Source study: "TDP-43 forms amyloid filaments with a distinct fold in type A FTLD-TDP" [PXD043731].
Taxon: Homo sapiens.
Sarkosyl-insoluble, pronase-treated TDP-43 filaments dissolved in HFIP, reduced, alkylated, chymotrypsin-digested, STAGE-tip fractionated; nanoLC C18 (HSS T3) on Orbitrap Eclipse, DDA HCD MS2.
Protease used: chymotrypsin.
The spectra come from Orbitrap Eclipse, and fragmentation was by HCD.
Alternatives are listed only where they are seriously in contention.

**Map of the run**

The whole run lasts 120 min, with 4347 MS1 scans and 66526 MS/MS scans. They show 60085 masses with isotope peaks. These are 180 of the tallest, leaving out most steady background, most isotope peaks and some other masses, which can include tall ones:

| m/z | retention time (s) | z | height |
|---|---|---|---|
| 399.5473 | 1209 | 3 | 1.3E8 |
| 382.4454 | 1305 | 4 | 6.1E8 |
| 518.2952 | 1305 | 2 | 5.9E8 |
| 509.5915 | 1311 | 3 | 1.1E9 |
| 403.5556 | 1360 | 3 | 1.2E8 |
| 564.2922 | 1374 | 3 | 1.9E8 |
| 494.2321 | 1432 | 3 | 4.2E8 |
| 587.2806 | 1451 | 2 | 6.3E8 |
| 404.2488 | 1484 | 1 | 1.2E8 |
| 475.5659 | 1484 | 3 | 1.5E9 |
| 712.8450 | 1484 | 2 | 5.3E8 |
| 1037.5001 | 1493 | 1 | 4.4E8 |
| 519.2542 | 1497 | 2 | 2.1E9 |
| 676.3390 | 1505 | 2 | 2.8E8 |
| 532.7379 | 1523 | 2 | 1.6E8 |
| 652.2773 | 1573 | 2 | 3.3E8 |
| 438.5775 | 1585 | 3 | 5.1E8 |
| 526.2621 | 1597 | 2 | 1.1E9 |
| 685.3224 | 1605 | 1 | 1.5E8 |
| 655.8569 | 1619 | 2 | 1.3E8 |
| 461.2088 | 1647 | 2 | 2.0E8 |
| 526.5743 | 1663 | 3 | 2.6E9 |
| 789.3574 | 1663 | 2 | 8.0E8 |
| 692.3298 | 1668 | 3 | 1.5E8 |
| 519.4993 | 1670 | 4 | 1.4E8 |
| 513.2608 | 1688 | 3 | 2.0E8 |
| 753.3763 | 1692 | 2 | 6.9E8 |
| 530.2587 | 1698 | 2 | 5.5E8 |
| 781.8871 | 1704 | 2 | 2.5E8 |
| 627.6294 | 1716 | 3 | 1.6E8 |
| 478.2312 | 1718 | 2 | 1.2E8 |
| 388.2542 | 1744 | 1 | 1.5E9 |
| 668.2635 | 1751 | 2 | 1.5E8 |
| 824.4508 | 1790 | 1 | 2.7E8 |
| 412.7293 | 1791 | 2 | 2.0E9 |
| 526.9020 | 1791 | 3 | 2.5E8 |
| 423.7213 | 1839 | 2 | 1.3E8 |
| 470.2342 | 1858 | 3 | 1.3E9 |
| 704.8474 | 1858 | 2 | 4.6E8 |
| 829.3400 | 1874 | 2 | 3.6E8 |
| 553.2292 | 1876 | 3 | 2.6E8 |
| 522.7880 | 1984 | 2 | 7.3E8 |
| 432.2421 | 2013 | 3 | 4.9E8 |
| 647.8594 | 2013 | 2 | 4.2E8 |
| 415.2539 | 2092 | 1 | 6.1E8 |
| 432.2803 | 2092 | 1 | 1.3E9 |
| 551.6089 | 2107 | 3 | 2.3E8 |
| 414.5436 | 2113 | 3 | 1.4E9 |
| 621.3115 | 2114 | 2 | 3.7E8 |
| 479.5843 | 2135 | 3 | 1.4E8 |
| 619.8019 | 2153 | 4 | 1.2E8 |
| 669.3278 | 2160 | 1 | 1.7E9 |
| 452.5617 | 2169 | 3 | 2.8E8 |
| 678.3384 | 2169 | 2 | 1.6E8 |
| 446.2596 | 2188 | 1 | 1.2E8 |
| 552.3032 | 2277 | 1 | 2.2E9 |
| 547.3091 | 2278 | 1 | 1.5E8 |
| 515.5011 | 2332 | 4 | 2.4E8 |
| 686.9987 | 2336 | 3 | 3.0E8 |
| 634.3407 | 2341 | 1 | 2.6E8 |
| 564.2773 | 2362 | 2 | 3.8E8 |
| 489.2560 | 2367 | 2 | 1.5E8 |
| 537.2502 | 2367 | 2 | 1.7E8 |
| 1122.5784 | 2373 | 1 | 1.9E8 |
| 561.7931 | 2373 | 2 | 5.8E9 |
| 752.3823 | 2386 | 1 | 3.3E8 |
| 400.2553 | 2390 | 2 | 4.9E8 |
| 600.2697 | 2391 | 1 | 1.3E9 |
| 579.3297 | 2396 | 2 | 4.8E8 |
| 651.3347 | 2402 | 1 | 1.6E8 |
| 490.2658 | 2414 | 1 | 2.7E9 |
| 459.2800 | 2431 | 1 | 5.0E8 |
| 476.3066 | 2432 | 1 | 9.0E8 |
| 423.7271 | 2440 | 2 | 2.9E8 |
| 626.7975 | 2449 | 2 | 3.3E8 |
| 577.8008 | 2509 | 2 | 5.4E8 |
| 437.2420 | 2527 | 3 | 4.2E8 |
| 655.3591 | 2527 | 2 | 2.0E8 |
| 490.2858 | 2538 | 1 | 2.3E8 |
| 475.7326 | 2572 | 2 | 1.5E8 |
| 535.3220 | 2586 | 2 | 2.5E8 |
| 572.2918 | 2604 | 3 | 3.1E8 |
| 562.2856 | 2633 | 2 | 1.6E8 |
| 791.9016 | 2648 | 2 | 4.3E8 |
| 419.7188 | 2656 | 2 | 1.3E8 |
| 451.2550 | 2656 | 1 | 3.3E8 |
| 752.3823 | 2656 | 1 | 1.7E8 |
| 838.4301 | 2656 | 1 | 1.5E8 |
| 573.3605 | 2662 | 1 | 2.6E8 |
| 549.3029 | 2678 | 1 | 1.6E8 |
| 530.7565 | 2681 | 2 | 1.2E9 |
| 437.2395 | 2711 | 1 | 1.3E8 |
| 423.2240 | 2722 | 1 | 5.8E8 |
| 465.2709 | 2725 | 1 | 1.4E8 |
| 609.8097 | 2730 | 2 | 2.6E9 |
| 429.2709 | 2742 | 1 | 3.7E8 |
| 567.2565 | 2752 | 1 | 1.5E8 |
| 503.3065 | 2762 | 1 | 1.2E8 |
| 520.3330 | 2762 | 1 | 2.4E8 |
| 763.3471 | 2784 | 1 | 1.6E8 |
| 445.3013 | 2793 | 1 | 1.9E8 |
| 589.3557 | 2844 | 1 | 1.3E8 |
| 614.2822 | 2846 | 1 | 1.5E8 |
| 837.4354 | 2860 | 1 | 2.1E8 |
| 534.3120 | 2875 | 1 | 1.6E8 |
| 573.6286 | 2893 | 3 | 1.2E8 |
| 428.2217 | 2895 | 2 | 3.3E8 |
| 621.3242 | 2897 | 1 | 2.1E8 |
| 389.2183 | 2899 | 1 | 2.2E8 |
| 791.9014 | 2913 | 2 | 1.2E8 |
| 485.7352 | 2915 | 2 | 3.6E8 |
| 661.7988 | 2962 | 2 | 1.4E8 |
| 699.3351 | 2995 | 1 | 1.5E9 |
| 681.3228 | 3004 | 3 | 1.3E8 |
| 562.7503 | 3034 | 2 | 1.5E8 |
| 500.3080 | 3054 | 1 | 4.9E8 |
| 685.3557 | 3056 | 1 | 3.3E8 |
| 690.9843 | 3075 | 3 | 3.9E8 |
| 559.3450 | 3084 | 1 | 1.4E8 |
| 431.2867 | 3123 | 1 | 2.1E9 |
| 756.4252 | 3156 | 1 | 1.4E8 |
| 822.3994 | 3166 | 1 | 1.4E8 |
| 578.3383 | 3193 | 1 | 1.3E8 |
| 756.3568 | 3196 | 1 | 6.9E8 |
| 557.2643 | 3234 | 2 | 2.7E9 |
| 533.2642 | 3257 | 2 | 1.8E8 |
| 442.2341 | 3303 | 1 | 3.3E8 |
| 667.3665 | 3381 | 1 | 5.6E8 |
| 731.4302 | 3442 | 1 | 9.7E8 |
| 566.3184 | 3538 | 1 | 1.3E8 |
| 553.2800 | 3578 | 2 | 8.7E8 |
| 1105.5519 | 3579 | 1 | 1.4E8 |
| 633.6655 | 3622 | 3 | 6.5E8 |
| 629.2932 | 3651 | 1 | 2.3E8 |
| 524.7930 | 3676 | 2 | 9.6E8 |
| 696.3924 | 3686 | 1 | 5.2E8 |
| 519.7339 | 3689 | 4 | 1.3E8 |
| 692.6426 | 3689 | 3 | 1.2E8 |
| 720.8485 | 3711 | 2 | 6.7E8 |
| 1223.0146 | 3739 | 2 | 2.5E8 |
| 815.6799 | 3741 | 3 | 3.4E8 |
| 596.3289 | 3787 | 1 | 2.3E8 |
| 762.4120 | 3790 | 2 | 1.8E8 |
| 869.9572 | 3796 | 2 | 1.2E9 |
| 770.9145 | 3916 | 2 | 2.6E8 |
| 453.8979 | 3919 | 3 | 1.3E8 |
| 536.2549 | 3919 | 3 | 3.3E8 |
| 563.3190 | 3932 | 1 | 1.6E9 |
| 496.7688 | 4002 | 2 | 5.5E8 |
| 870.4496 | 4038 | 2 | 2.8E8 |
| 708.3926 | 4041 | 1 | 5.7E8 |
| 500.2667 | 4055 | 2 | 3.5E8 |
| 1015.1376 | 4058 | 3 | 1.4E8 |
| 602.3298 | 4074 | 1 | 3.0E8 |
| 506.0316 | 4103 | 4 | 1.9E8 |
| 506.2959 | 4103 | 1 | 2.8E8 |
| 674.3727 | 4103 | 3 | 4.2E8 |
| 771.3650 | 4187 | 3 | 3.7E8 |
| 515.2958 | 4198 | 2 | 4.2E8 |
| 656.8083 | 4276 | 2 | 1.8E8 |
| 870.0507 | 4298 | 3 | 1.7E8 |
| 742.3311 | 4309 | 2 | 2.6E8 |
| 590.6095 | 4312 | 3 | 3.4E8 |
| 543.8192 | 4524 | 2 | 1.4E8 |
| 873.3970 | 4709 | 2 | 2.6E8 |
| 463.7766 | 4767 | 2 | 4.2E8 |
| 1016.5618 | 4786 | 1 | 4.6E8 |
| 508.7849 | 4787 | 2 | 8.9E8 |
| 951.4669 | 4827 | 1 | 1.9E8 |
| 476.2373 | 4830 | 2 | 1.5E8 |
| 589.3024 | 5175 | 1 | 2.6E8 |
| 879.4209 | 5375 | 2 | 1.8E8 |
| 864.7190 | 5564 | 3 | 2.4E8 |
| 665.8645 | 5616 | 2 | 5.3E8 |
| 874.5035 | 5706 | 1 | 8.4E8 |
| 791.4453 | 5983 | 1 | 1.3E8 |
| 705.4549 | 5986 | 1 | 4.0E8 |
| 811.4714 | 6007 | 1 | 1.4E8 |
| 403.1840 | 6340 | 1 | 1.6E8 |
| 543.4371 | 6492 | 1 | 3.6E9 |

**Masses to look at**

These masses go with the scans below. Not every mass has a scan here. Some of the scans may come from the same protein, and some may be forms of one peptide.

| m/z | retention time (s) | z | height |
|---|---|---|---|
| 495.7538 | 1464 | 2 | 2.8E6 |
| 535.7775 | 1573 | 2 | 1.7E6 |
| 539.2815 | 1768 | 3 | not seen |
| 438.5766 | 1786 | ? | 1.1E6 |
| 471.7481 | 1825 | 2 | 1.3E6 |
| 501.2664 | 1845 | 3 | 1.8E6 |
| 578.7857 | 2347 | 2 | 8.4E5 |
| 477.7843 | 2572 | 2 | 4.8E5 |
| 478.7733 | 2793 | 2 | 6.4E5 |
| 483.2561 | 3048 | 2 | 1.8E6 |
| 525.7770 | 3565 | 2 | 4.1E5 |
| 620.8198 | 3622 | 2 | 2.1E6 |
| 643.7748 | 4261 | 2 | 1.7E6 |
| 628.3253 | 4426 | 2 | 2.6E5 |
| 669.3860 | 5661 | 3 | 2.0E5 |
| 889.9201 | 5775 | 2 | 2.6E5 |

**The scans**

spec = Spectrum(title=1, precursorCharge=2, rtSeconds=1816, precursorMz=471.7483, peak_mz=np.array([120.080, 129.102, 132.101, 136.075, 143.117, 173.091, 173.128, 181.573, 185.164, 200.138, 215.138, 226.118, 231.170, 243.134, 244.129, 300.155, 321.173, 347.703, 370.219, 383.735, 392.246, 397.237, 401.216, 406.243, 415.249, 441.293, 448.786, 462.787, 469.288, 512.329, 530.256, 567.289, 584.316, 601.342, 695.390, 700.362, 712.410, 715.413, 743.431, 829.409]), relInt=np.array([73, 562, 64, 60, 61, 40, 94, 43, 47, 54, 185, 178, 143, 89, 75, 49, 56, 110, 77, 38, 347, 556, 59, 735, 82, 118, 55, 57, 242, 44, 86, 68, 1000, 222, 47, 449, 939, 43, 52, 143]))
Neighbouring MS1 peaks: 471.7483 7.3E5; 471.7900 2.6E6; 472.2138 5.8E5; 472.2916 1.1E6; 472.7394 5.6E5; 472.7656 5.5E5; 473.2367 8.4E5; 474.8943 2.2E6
Interpreted peaks: [(215.14, "a2"), (243.13, "b2"), (300.16, "b3"), (401.22, "y3"), (530.26, "y4"), (700.36, "y6"), (829.41, "y7")]
ID: LEGLEERP
Confidence in the match: fairly confident
Protein: Proteasome subunit alpha type-1 (PSMA1, P25786)

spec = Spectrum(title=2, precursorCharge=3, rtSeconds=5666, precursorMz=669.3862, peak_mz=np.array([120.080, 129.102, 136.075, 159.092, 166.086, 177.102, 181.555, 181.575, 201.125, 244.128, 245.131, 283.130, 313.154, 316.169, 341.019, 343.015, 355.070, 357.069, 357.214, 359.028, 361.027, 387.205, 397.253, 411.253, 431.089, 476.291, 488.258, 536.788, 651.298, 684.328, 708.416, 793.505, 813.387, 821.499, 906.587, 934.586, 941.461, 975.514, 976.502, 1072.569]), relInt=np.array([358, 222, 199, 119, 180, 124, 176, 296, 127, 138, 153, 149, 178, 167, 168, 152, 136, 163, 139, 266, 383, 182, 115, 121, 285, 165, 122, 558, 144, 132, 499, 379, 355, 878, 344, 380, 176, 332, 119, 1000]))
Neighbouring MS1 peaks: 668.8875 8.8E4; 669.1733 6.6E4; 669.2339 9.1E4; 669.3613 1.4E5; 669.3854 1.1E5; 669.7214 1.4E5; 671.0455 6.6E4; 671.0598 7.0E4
Interpreted peaks: [(120.08, "immonium F"), (177.10, "b3-NH3(2+)"), (357.21, "int(VEK)"), (411.25, "b8(2+)"), (488.26, "y8(2+)"), (536.79, "y9(2+)"), (708.42, "b7"), (793.51, "a8"), (821.50, "b8"), (906.59, "a9"), (934.59, "b9"), (975.51, "y8"), (1072.57, "y9")]
ID: VNRPALGILPPENFVEKL
Confidence in the match: tentative
Protein: 4-aminobutyrate aminotransferase, mitochondrial (ABAT, P80404), if the peptide is right

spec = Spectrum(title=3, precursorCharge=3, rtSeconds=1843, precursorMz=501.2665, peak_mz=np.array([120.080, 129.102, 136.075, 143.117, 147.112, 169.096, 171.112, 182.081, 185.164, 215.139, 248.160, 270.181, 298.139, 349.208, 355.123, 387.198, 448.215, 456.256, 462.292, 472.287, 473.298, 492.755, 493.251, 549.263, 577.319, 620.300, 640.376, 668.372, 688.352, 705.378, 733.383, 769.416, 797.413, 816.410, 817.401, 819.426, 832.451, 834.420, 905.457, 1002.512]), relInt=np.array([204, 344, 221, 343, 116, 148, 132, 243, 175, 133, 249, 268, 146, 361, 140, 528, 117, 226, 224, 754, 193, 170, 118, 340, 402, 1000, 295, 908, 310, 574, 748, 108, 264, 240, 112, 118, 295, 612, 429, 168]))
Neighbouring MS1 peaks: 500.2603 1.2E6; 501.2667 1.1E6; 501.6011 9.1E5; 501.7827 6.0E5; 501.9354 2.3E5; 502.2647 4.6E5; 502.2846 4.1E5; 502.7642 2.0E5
Interpreted peaks: [(129.10, "y1-H2O"), (147.11, "y1"), (169.10, "int(PA)"), (215.14, "int(TL)"), (248.16, "y2"), (298.14, "int(PAE)"), (349.21, "y3"), (387.20, "b3"), (462.29, "y4"), (492.76, "y9-H2O(2+)"), (577.32, "y5"), (640.38, "a6"), (668.37, "b6"), (688.35, "y6-NH3"), (705.38, "y6"), (769.42, "a7"), (797.41, "b7"), (816.41, "y7-H2O"), (817.40, "y7-NH3"), (834.42, "y7"), (905.46, "y8"), (1002.51, "y9")]
ID: RETLPAEQDLTTK
Confidence in the match: confident
Protein: Proteasome subunit alpha type-1 (PSMA1, P25786)

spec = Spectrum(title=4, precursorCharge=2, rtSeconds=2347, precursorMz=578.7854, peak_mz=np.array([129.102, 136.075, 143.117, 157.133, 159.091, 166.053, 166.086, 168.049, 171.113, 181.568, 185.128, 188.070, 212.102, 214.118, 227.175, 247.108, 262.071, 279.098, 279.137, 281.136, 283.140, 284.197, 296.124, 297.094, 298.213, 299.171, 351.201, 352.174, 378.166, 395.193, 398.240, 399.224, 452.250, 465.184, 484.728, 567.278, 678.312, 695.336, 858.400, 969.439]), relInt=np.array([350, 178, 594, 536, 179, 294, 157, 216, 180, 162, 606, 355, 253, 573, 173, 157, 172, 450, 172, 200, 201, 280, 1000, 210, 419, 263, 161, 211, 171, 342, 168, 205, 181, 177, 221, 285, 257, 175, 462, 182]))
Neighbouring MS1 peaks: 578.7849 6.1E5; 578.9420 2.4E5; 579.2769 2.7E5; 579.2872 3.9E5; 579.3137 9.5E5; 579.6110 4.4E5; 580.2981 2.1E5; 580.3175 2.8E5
Interpreted peaks: [(136.08, "immonium Y"), (143.12, "a2"), (166.09, "y1"), (171.11, "b2"), (299.17, "b3"), (351.20, "y3"), (452.25, "y4"), (484.73, "y8-H2O(2+)"), (567.28, "y5"), (678.31, "y6-NH3"), (695.34, "y6"), (858.40, "y7"), (969.44, "y8-NH3")]
ID: GLQYQDTKGF
Confidence in the match: confident
Protein: Moesin (MSN, P26038)

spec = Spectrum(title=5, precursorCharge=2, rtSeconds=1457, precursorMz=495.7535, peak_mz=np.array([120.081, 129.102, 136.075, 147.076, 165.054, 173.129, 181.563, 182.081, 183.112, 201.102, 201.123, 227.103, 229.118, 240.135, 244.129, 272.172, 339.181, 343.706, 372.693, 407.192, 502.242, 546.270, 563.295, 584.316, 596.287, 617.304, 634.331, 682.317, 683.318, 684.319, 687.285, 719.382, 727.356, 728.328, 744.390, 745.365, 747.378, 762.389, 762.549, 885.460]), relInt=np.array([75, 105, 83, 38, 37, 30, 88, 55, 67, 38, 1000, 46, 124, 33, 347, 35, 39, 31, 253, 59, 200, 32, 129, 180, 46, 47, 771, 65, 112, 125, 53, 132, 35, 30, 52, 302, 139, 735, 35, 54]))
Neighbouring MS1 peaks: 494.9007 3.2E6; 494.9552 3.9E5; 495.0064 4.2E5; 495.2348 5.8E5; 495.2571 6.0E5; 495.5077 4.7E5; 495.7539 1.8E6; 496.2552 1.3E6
Interpreted peaks: [(136.08, "immonium Y"), (147.08, "y1"), (201.12, "a2"), (227.10, "y2-NH3"), (229.12, "b2"), (244.13, "y2"), (407.19, "y3"), (546.27, "y4-NH3"), (563.30, "y4"), (584.32, "b5"), (617.30, "y5-NH3"), (634.33, "y5"), (719.38, "a6"), (745.37, "y6-NH3"), (747.38, "b6"), (762.39, "y6")]
ID: DLQARYPQ
Confidence in the match: confident
Protein: 4-aminobutyrate aminotransferase, mitochondrial (ABAT, P80404)

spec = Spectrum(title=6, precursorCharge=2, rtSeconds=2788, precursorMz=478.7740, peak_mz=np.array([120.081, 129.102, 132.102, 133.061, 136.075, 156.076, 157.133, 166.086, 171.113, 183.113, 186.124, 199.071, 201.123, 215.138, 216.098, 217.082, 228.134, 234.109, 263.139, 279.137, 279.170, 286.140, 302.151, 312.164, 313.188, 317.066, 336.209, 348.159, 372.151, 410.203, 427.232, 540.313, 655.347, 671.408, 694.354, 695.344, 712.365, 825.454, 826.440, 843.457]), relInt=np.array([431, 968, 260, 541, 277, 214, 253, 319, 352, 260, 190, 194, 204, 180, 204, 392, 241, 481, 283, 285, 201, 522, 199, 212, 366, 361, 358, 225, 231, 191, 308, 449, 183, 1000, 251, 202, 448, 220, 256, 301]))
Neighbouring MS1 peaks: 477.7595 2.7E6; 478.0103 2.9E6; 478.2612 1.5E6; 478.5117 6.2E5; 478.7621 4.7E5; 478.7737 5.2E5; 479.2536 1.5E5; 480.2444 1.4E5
Interpreted peaks: [(132.10, "y1"), (171.11, "b2"), (279.17, "y5-NH3(2+)"), (286.14, "b3"), (313.19, "int(PSK)"), (336.21, "y6(2+)"), (427.23, "int(PSKN)"), (540.31, "int(PSKNL)"), (671.41, "y6"), (694.35, "b7-H2O"), (712.37, "b7"), (825.45, "b8"), (843.46, "y8")]
ID: LGDPSKNLL
Confidence in the match: confident
Protein: 4-aminobutyrate aminotransferase, mitochondrial (ABAT, P80404)

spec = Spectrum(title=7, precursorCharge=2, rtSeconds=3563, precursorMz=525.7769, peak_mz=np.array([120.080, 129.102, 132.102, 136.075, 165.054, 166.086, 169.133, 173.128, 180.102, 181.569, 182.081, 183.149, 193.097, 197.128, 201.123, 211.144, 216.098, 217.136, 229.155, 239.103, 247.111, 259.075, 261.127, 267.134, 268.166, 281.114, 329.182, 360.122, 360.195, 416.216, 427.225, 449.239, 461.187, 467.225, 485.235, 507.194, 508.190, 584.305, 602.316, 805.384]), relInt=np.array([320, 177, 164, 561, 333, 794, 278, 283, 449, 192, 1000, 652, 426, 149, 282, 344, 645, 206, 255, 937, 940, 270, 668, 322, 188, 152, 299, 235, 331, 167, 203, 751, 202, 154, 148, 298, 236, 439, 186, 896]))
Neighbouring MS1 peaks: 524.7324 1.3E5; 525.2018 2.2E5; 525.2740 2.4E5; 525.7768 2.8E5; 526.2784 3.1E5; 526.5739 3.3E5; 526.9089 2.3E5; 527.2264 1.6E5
Interpreted peaks: [(136.08, "immonium Y"), (182.08, "y1"), (216.10, "b2"), (239.10, "y2"), (268.17, "int(PIG)"), (329.18, "b3"), (416.22, "b4"), (449.24, "y4"), (485.24, "b5-H2O"), (584.31, "b6-H2O"), (602.32, "b6")]
ID: SQISSVPIGY
Confidence in the match: confident
Protein: 4-aminobutyrate aminotransferase, mitochondrial (ABAT, P80404)

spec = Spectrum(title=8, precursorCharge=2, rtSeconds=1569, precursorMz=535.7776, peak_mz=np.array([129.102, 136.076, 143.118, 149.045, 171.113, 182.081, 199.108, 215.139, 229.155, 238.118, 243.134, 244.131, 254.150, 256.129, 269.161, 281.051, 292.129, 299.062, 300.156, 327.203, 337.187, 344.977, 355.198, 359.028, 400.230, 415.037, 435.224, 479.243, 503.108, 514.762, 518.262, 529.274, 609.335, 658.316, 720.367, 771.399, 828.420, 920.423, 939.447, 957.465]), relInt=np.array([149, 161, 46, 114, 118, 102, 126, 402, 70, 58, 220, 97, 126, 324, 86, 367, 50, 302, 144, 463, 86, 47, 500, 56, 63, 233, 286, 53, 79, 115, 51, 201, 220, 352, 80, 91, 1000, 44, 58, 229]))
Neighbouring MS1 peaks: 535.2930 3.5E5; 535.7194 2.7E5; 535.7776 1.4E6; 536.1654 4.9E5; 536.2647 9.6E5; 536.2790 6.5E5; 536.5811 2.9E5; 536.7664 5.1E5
Compared with scan 1, this peptide measures about 128.06 Da heavier. Shared peaks include scan 1's b2 and b3. Shifted by that mass: that scan's y3 to 529.27 (y4 here), y4 to 658.32 (y5 here), y6 to 828.42 (y7 here), y7 to 957.47 (y8 here).
Interpreted peaks: [(215.14, "a2"), (243.13, "b2"), (244.13, "y2"), (300.16, "b3"), (400.23, "y3"), (529.27, "y4"), (658.32, "y5"), (771.40, "y6"), (828.42, "y7"), (939.45, "y8-H2O"), (957.47, "y8")]
ID: LEGLEERPQ
Confidence in the match: confident
Protein: Proteasome subunit alpha type-1 (PSMA1, P25786)

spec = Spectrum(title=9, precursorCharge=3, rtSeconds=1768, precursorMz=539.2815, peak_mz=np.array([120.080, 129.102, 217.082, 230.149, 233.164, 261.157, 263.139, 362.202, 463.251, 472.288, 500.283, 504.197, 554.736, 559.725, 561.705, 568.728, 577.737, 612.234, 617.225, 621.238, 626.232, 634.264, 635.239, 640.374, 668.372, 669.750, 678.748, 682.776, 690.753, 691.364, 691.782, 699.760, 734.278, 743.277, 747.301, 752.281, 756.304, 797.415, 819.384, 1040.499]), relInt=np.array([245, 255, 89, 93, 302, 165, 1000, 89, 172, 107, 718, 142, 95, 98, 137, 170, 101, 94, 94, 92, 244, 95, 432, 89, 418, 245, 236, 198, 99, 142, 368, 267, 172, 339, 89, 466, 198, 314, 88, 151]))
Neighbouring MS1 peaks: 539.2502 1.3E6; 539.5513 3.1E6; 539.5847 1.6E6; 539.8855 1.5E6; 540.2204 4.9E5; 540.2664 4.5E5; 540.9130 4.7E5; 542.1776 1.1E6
Against scan 3, this peptide measures about 114.05 Da heavier. Recurring here: scan 3's b6 and b7. Shifted by that mass: that scan's y1 to 261.16 (y2 here), y2 to 362.20 (y3 here), y3 to 463.25 (y4 here), y5 to 691.36 (y6 here).
Interpreted peaks: [(261.16, "y2"), (362.20, "y3"), (463.25, "y4"), (472.29, "a4"), (500.28, "b4"), (640.37, "a6"), (668.37, "b6"), (691.36, "y6"), (797.42, "b7"), (1040.50, "b9")]
ID: RETLPAEQDLTTKN
Confidence in the match: confident
Protein: Proteasome subunit alpha type-1 (PSMA1, P25786)

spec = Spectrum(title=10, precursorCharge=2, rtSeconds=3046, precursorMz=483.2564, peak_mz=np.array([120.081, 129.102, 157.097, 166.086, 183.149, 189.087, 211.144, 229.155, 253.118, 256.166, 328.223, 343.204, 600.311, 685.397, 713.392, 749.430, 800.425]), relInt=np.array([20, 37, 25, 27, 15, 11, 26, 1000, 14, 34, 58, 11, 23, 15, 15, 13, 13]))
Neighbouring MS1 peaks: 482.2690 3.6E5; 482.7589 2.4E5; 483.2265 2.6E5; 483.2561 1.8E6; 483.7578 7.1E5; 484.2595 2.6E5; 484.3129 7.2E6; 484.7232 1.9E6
Interpreted peaks: [(120.08, "immonium F"), (166.09, "y1"), (189.09, "a2"), (253.12, "y2"), (600.31, "b5"), (685.40, "a6"), (713.39, "b6"), (749.43, "y6"), (800.43, "b7")]
ID: SEIRNISF
Confidence in the match: fairly confident
Protein: Moesin (MSN, P26038) (or a close relative)

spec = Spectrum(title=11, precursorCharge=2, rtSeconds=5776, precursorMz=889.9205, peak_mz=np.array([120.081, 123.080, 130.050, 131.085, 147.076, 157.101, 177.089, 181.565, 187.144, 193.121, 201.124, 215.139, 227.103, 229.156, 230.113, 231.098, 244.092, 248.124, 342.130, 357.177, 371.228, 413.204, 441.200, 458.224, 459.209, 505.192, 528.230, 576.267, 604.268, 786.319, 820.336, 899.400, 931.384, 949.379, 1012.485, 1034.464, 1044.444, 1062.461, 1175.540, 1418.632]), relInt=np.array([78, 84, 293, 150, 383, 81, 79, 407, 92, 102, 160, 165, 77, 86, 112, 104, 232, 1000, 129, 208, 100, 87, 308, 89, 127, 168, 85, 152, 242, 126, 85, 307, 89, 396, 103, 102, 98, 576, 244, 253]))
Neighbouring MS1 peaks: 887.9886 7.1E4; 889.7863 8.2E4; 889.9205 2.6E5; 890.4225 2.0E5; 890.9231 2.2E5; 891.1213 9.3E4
Interpreted peaks: [(130.05, "y1-NH3"), (147.08, "y1"), (187.14, "int(IT-CO)"), (215.14, "int(IT)"), (227.10, "int(PE)"), (230.11, "y2-H2O"), (231.10, "y2-NH3"), (244.09, "int(QD)"), (248.12, "y2"), (342.13, "int(PED)"), (357.18, "int(IQD)"), (441.20, "int(PEDV)"), (458.22, "y4-H2O"), (459.21, "y4-NH3"), (505.19, "b4"), (528.23, "int(PEDVS)"), (820.34, "b7"), (949.38, "b8"), (1034.46, "a9"), (1044.44, "b9-H2O"), (1062.46, "b9"), (1175.54, "b10"), (1418.63, "b12")]
ID: YPEDVSEELIQDITQ
Confidence in the match: confident
Protein: Moesin (MSN, P26038)

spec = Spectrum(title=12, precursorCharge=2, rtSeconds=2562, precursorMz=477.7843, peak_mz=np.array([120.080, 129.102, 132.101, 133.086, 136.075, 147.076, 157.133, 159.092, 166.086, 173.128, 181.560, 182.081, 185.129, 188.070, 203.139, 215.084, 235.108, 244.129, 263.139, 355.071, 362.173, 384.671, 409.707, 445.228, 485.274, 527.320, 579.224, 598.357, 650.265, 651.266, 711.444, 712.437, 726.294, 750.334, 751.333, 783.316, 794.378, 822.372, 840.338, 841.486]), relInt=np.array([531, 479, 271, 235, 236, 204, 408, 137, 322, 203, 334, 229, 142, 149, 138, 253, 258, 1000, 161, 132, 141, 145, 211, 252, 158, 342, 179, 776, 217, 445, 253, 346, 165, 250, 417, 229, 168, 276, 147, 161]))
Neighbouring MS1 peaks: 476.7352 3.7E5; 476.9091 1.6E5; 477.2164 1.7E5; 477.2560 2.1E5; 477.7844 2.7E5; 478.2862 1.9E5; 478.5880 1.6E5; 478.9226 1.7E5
Interpreted peaks: [(147.08, "y1"), (157.13, "a2"), (185.13, "b2"), (244.13, "y2"), (485.27, "b5"), (598.36, "b6"), (711.44, "b7"), (841.49, "y8")]
ID: LAGDKLLPQ
Confidence in the match: confident
Protein: Moesin (MSN, P26038)

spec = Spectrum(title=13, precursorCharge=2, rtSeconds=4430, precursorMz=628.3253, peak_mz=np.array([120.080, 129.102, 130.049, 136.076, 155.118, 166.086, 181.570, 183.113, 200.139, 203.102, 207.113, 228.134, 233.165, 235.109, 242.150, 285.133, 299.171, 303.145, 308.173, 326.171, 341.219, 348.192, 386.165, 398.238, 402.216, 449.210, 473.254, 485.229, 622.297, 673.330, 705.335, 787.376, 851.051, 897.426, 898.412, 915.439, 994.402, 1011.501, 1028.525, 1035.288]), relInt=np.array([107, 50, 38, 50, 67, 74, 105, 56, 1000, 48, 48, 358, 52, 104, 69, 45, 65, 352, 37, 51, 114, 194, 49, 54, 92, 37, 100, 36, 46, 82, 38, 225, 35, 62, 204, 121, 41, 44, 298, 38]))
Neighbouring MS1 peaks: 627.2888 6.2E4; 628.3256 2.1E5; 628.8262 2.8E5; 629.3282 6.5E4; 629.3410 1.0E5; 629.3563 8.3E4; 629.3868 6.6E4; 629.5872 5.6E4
Interpreted peaks: [(120.08, "immonium F"), (166.09, "y1"), (200.14, "a2"), (228.13, "b2"), (242.15, "int(IQ)"), (285.13, "y2-H2O"), (303.15, "y2"), (308.17, "int(AVH)"), (341.22, "b3"), (386.17, "int(NAEA)"), (402.22, "y3"), (449.21, "y8-H2O(2+)"), (473.25, "y4"), (673.33, "y6"), (787.38, "y7"), (897.43, "y8-H2O"), (898.41, "y8-NH3"), (915.44, "y8"), (1011.50, "y9-NH3"), (1028.53, "y9")]
ID: NIIQNAEAVHF
Confidence in the match: confident
Protein: 4-aminobutyrate aminotransferase, mitochondrial (ABAT, P80404)

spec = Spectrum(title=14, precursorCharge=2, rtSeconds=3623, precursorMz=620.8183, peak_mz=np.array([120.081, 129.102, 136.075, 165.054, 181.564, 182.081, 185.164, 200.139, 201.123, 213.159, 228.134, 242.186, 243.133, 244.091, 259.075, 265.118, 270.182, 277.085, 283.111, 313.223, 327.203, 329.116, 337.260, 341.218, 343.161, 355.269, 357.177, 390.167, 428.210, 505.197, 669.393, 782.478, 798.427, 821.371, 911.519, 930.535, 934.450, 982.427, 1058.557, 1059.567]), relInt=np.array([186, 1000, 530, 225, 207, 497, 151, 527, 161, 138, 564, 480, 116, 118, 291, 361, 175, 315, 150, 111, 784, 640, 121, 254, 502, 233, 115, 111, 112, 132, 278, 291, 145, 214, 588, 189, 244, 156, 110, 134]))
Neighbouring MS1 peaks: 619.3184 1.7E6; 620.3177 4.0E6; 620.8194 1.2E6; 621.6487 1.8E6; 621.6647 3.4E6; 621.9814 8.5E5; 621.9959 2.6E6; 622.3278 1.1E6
Interpreted peaks: [(136.08, "immonium Y"), (182.08, "y1"), (242.19, "b2"), (265.12, "y2-CH4SO"), (313.22, "int(KIA)"), (329.12, "y2"), (337.26, "b3-H2O"), (355.27, "b3"), (357.18, "int(QDL)"), (390.17, "int(LEM(ox))"), (428.21, "int(IAQD)"), (505.20, "int(DLEM(ox))"), (669.39, "b6"), (782.48, "b7"), (821.37, "y7-CH4SO"), (911.52, "b8"), (934.45, "y8-CH4SO"), (1058.56, "b9"), (1059.57, "b9+i")]
ID: LKIAQDLEM(ox)Y picked at isotope +1
Confidence in the match: confident
Protein: Moesin (MSN, P26038) (or a close relative)

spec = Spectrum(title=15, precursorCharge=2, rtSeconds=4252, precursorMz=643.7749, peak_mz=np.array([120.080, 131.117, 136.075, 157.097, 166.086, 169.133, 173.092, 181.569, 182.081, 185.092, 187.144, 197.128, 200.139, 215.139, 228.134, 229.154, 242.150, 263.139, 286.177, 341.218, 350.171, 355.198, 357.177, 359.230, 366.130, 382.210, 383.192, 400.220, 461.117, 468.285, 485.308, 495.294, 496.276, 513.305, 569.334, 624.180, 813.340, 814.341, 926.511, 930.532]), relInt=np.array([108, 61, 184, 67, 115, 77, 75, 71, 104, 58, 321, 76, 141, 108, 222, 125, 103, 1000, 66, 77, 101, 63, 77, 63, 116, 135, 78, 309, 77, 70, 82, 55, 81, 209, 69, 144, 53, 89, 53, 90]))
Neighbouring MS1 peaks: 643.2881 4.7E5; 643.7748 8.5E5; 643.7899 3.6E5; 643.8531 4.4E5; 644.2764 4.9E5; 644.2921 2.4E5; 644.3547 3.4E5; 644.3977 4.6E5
Interpreted peaks: [(120.08, "immonium F"), (136.08, "immonium Y"), (166.09, "y1"), (187.14, "a2"), (197.13, "b2-H2O"), (215.14, "b2"), (263.14, "y2"), (350.17, "y3"), (461.12, "int(DDDD)")]
ID: TIYDDDDVSPF
Confidence in the match: leaning
Protein: Proteasome subunit alpha type-1 (PSMA1, P25786), if the peptide is right

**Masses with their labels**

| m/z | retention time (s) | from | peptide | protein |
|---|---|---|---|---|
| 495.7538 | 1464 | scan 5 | DLQARYPQ | ABAT |
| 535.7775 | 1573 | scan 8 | LEGLEERPQ | PSMA1 |
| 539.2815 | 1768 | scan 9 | RETLPAEQDLTTKN | PSMA1 |
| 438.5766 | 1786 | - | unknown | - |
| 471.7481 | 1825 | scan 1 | LEGLEERP | PSMA1 |
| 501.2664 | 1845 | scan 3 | RETLPAEQDLTTK | PSMA1 |
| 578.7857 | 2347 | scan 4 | GLQYQDTKGF | MSN |
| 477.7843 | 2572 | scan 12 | LAGDKLLPQ | MSN |
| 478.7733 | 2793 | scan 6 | LGDPSKNLL | ABAT |
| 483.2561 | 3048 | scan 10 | SEIRNISF | MSN (or a close relative) |
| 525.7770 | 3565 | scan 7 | SQISSVPIGY | ABAT |
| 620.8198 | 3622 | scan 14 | LKIAQDLEM(ox)Y picked at isotope +1 | MSN (or a close relative) |
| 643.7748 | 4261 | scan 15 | TIYDDDDVSPF (uncertain) | PSMA1, if the peptide is right |
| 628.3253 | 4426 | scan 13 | NIIQNAEAVHF | ABAT |
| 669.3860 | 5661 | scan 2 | VNRPALGILPPENFVEKL (uncertain) | ABAT, if the peptide is right |
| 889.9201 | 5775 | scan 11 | YPEDVSEELIQDITQ | MSN |

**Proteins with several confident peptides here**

- Scans 1, 3, 8 and 9: 4 peptides of Proteasome subunit alpha type-1 (PSMA1, P25786). These scans cover residues 196-209 and 233-241 of its 263 residues. Scan 15 may belong here too.
- Scans 4, 10, 11, 12 and 14: 5 peptides of Moesin (MSN, P26038). These scans cover residues 46-55, 85-99, 147-155, 192-201 and 243-250 of its 577 residues. 2 of the peptides could also come from a close relative.
- Scans 5, 6, 7 and 13: 4 peptides of 4-aminobutyrate aminotransferase, mitochondrial (ABAT, P80404). These scans cover residues 63-73, 98-107, 383-391 and 421-428 of its 500 residues. Scan 2 may belong here too.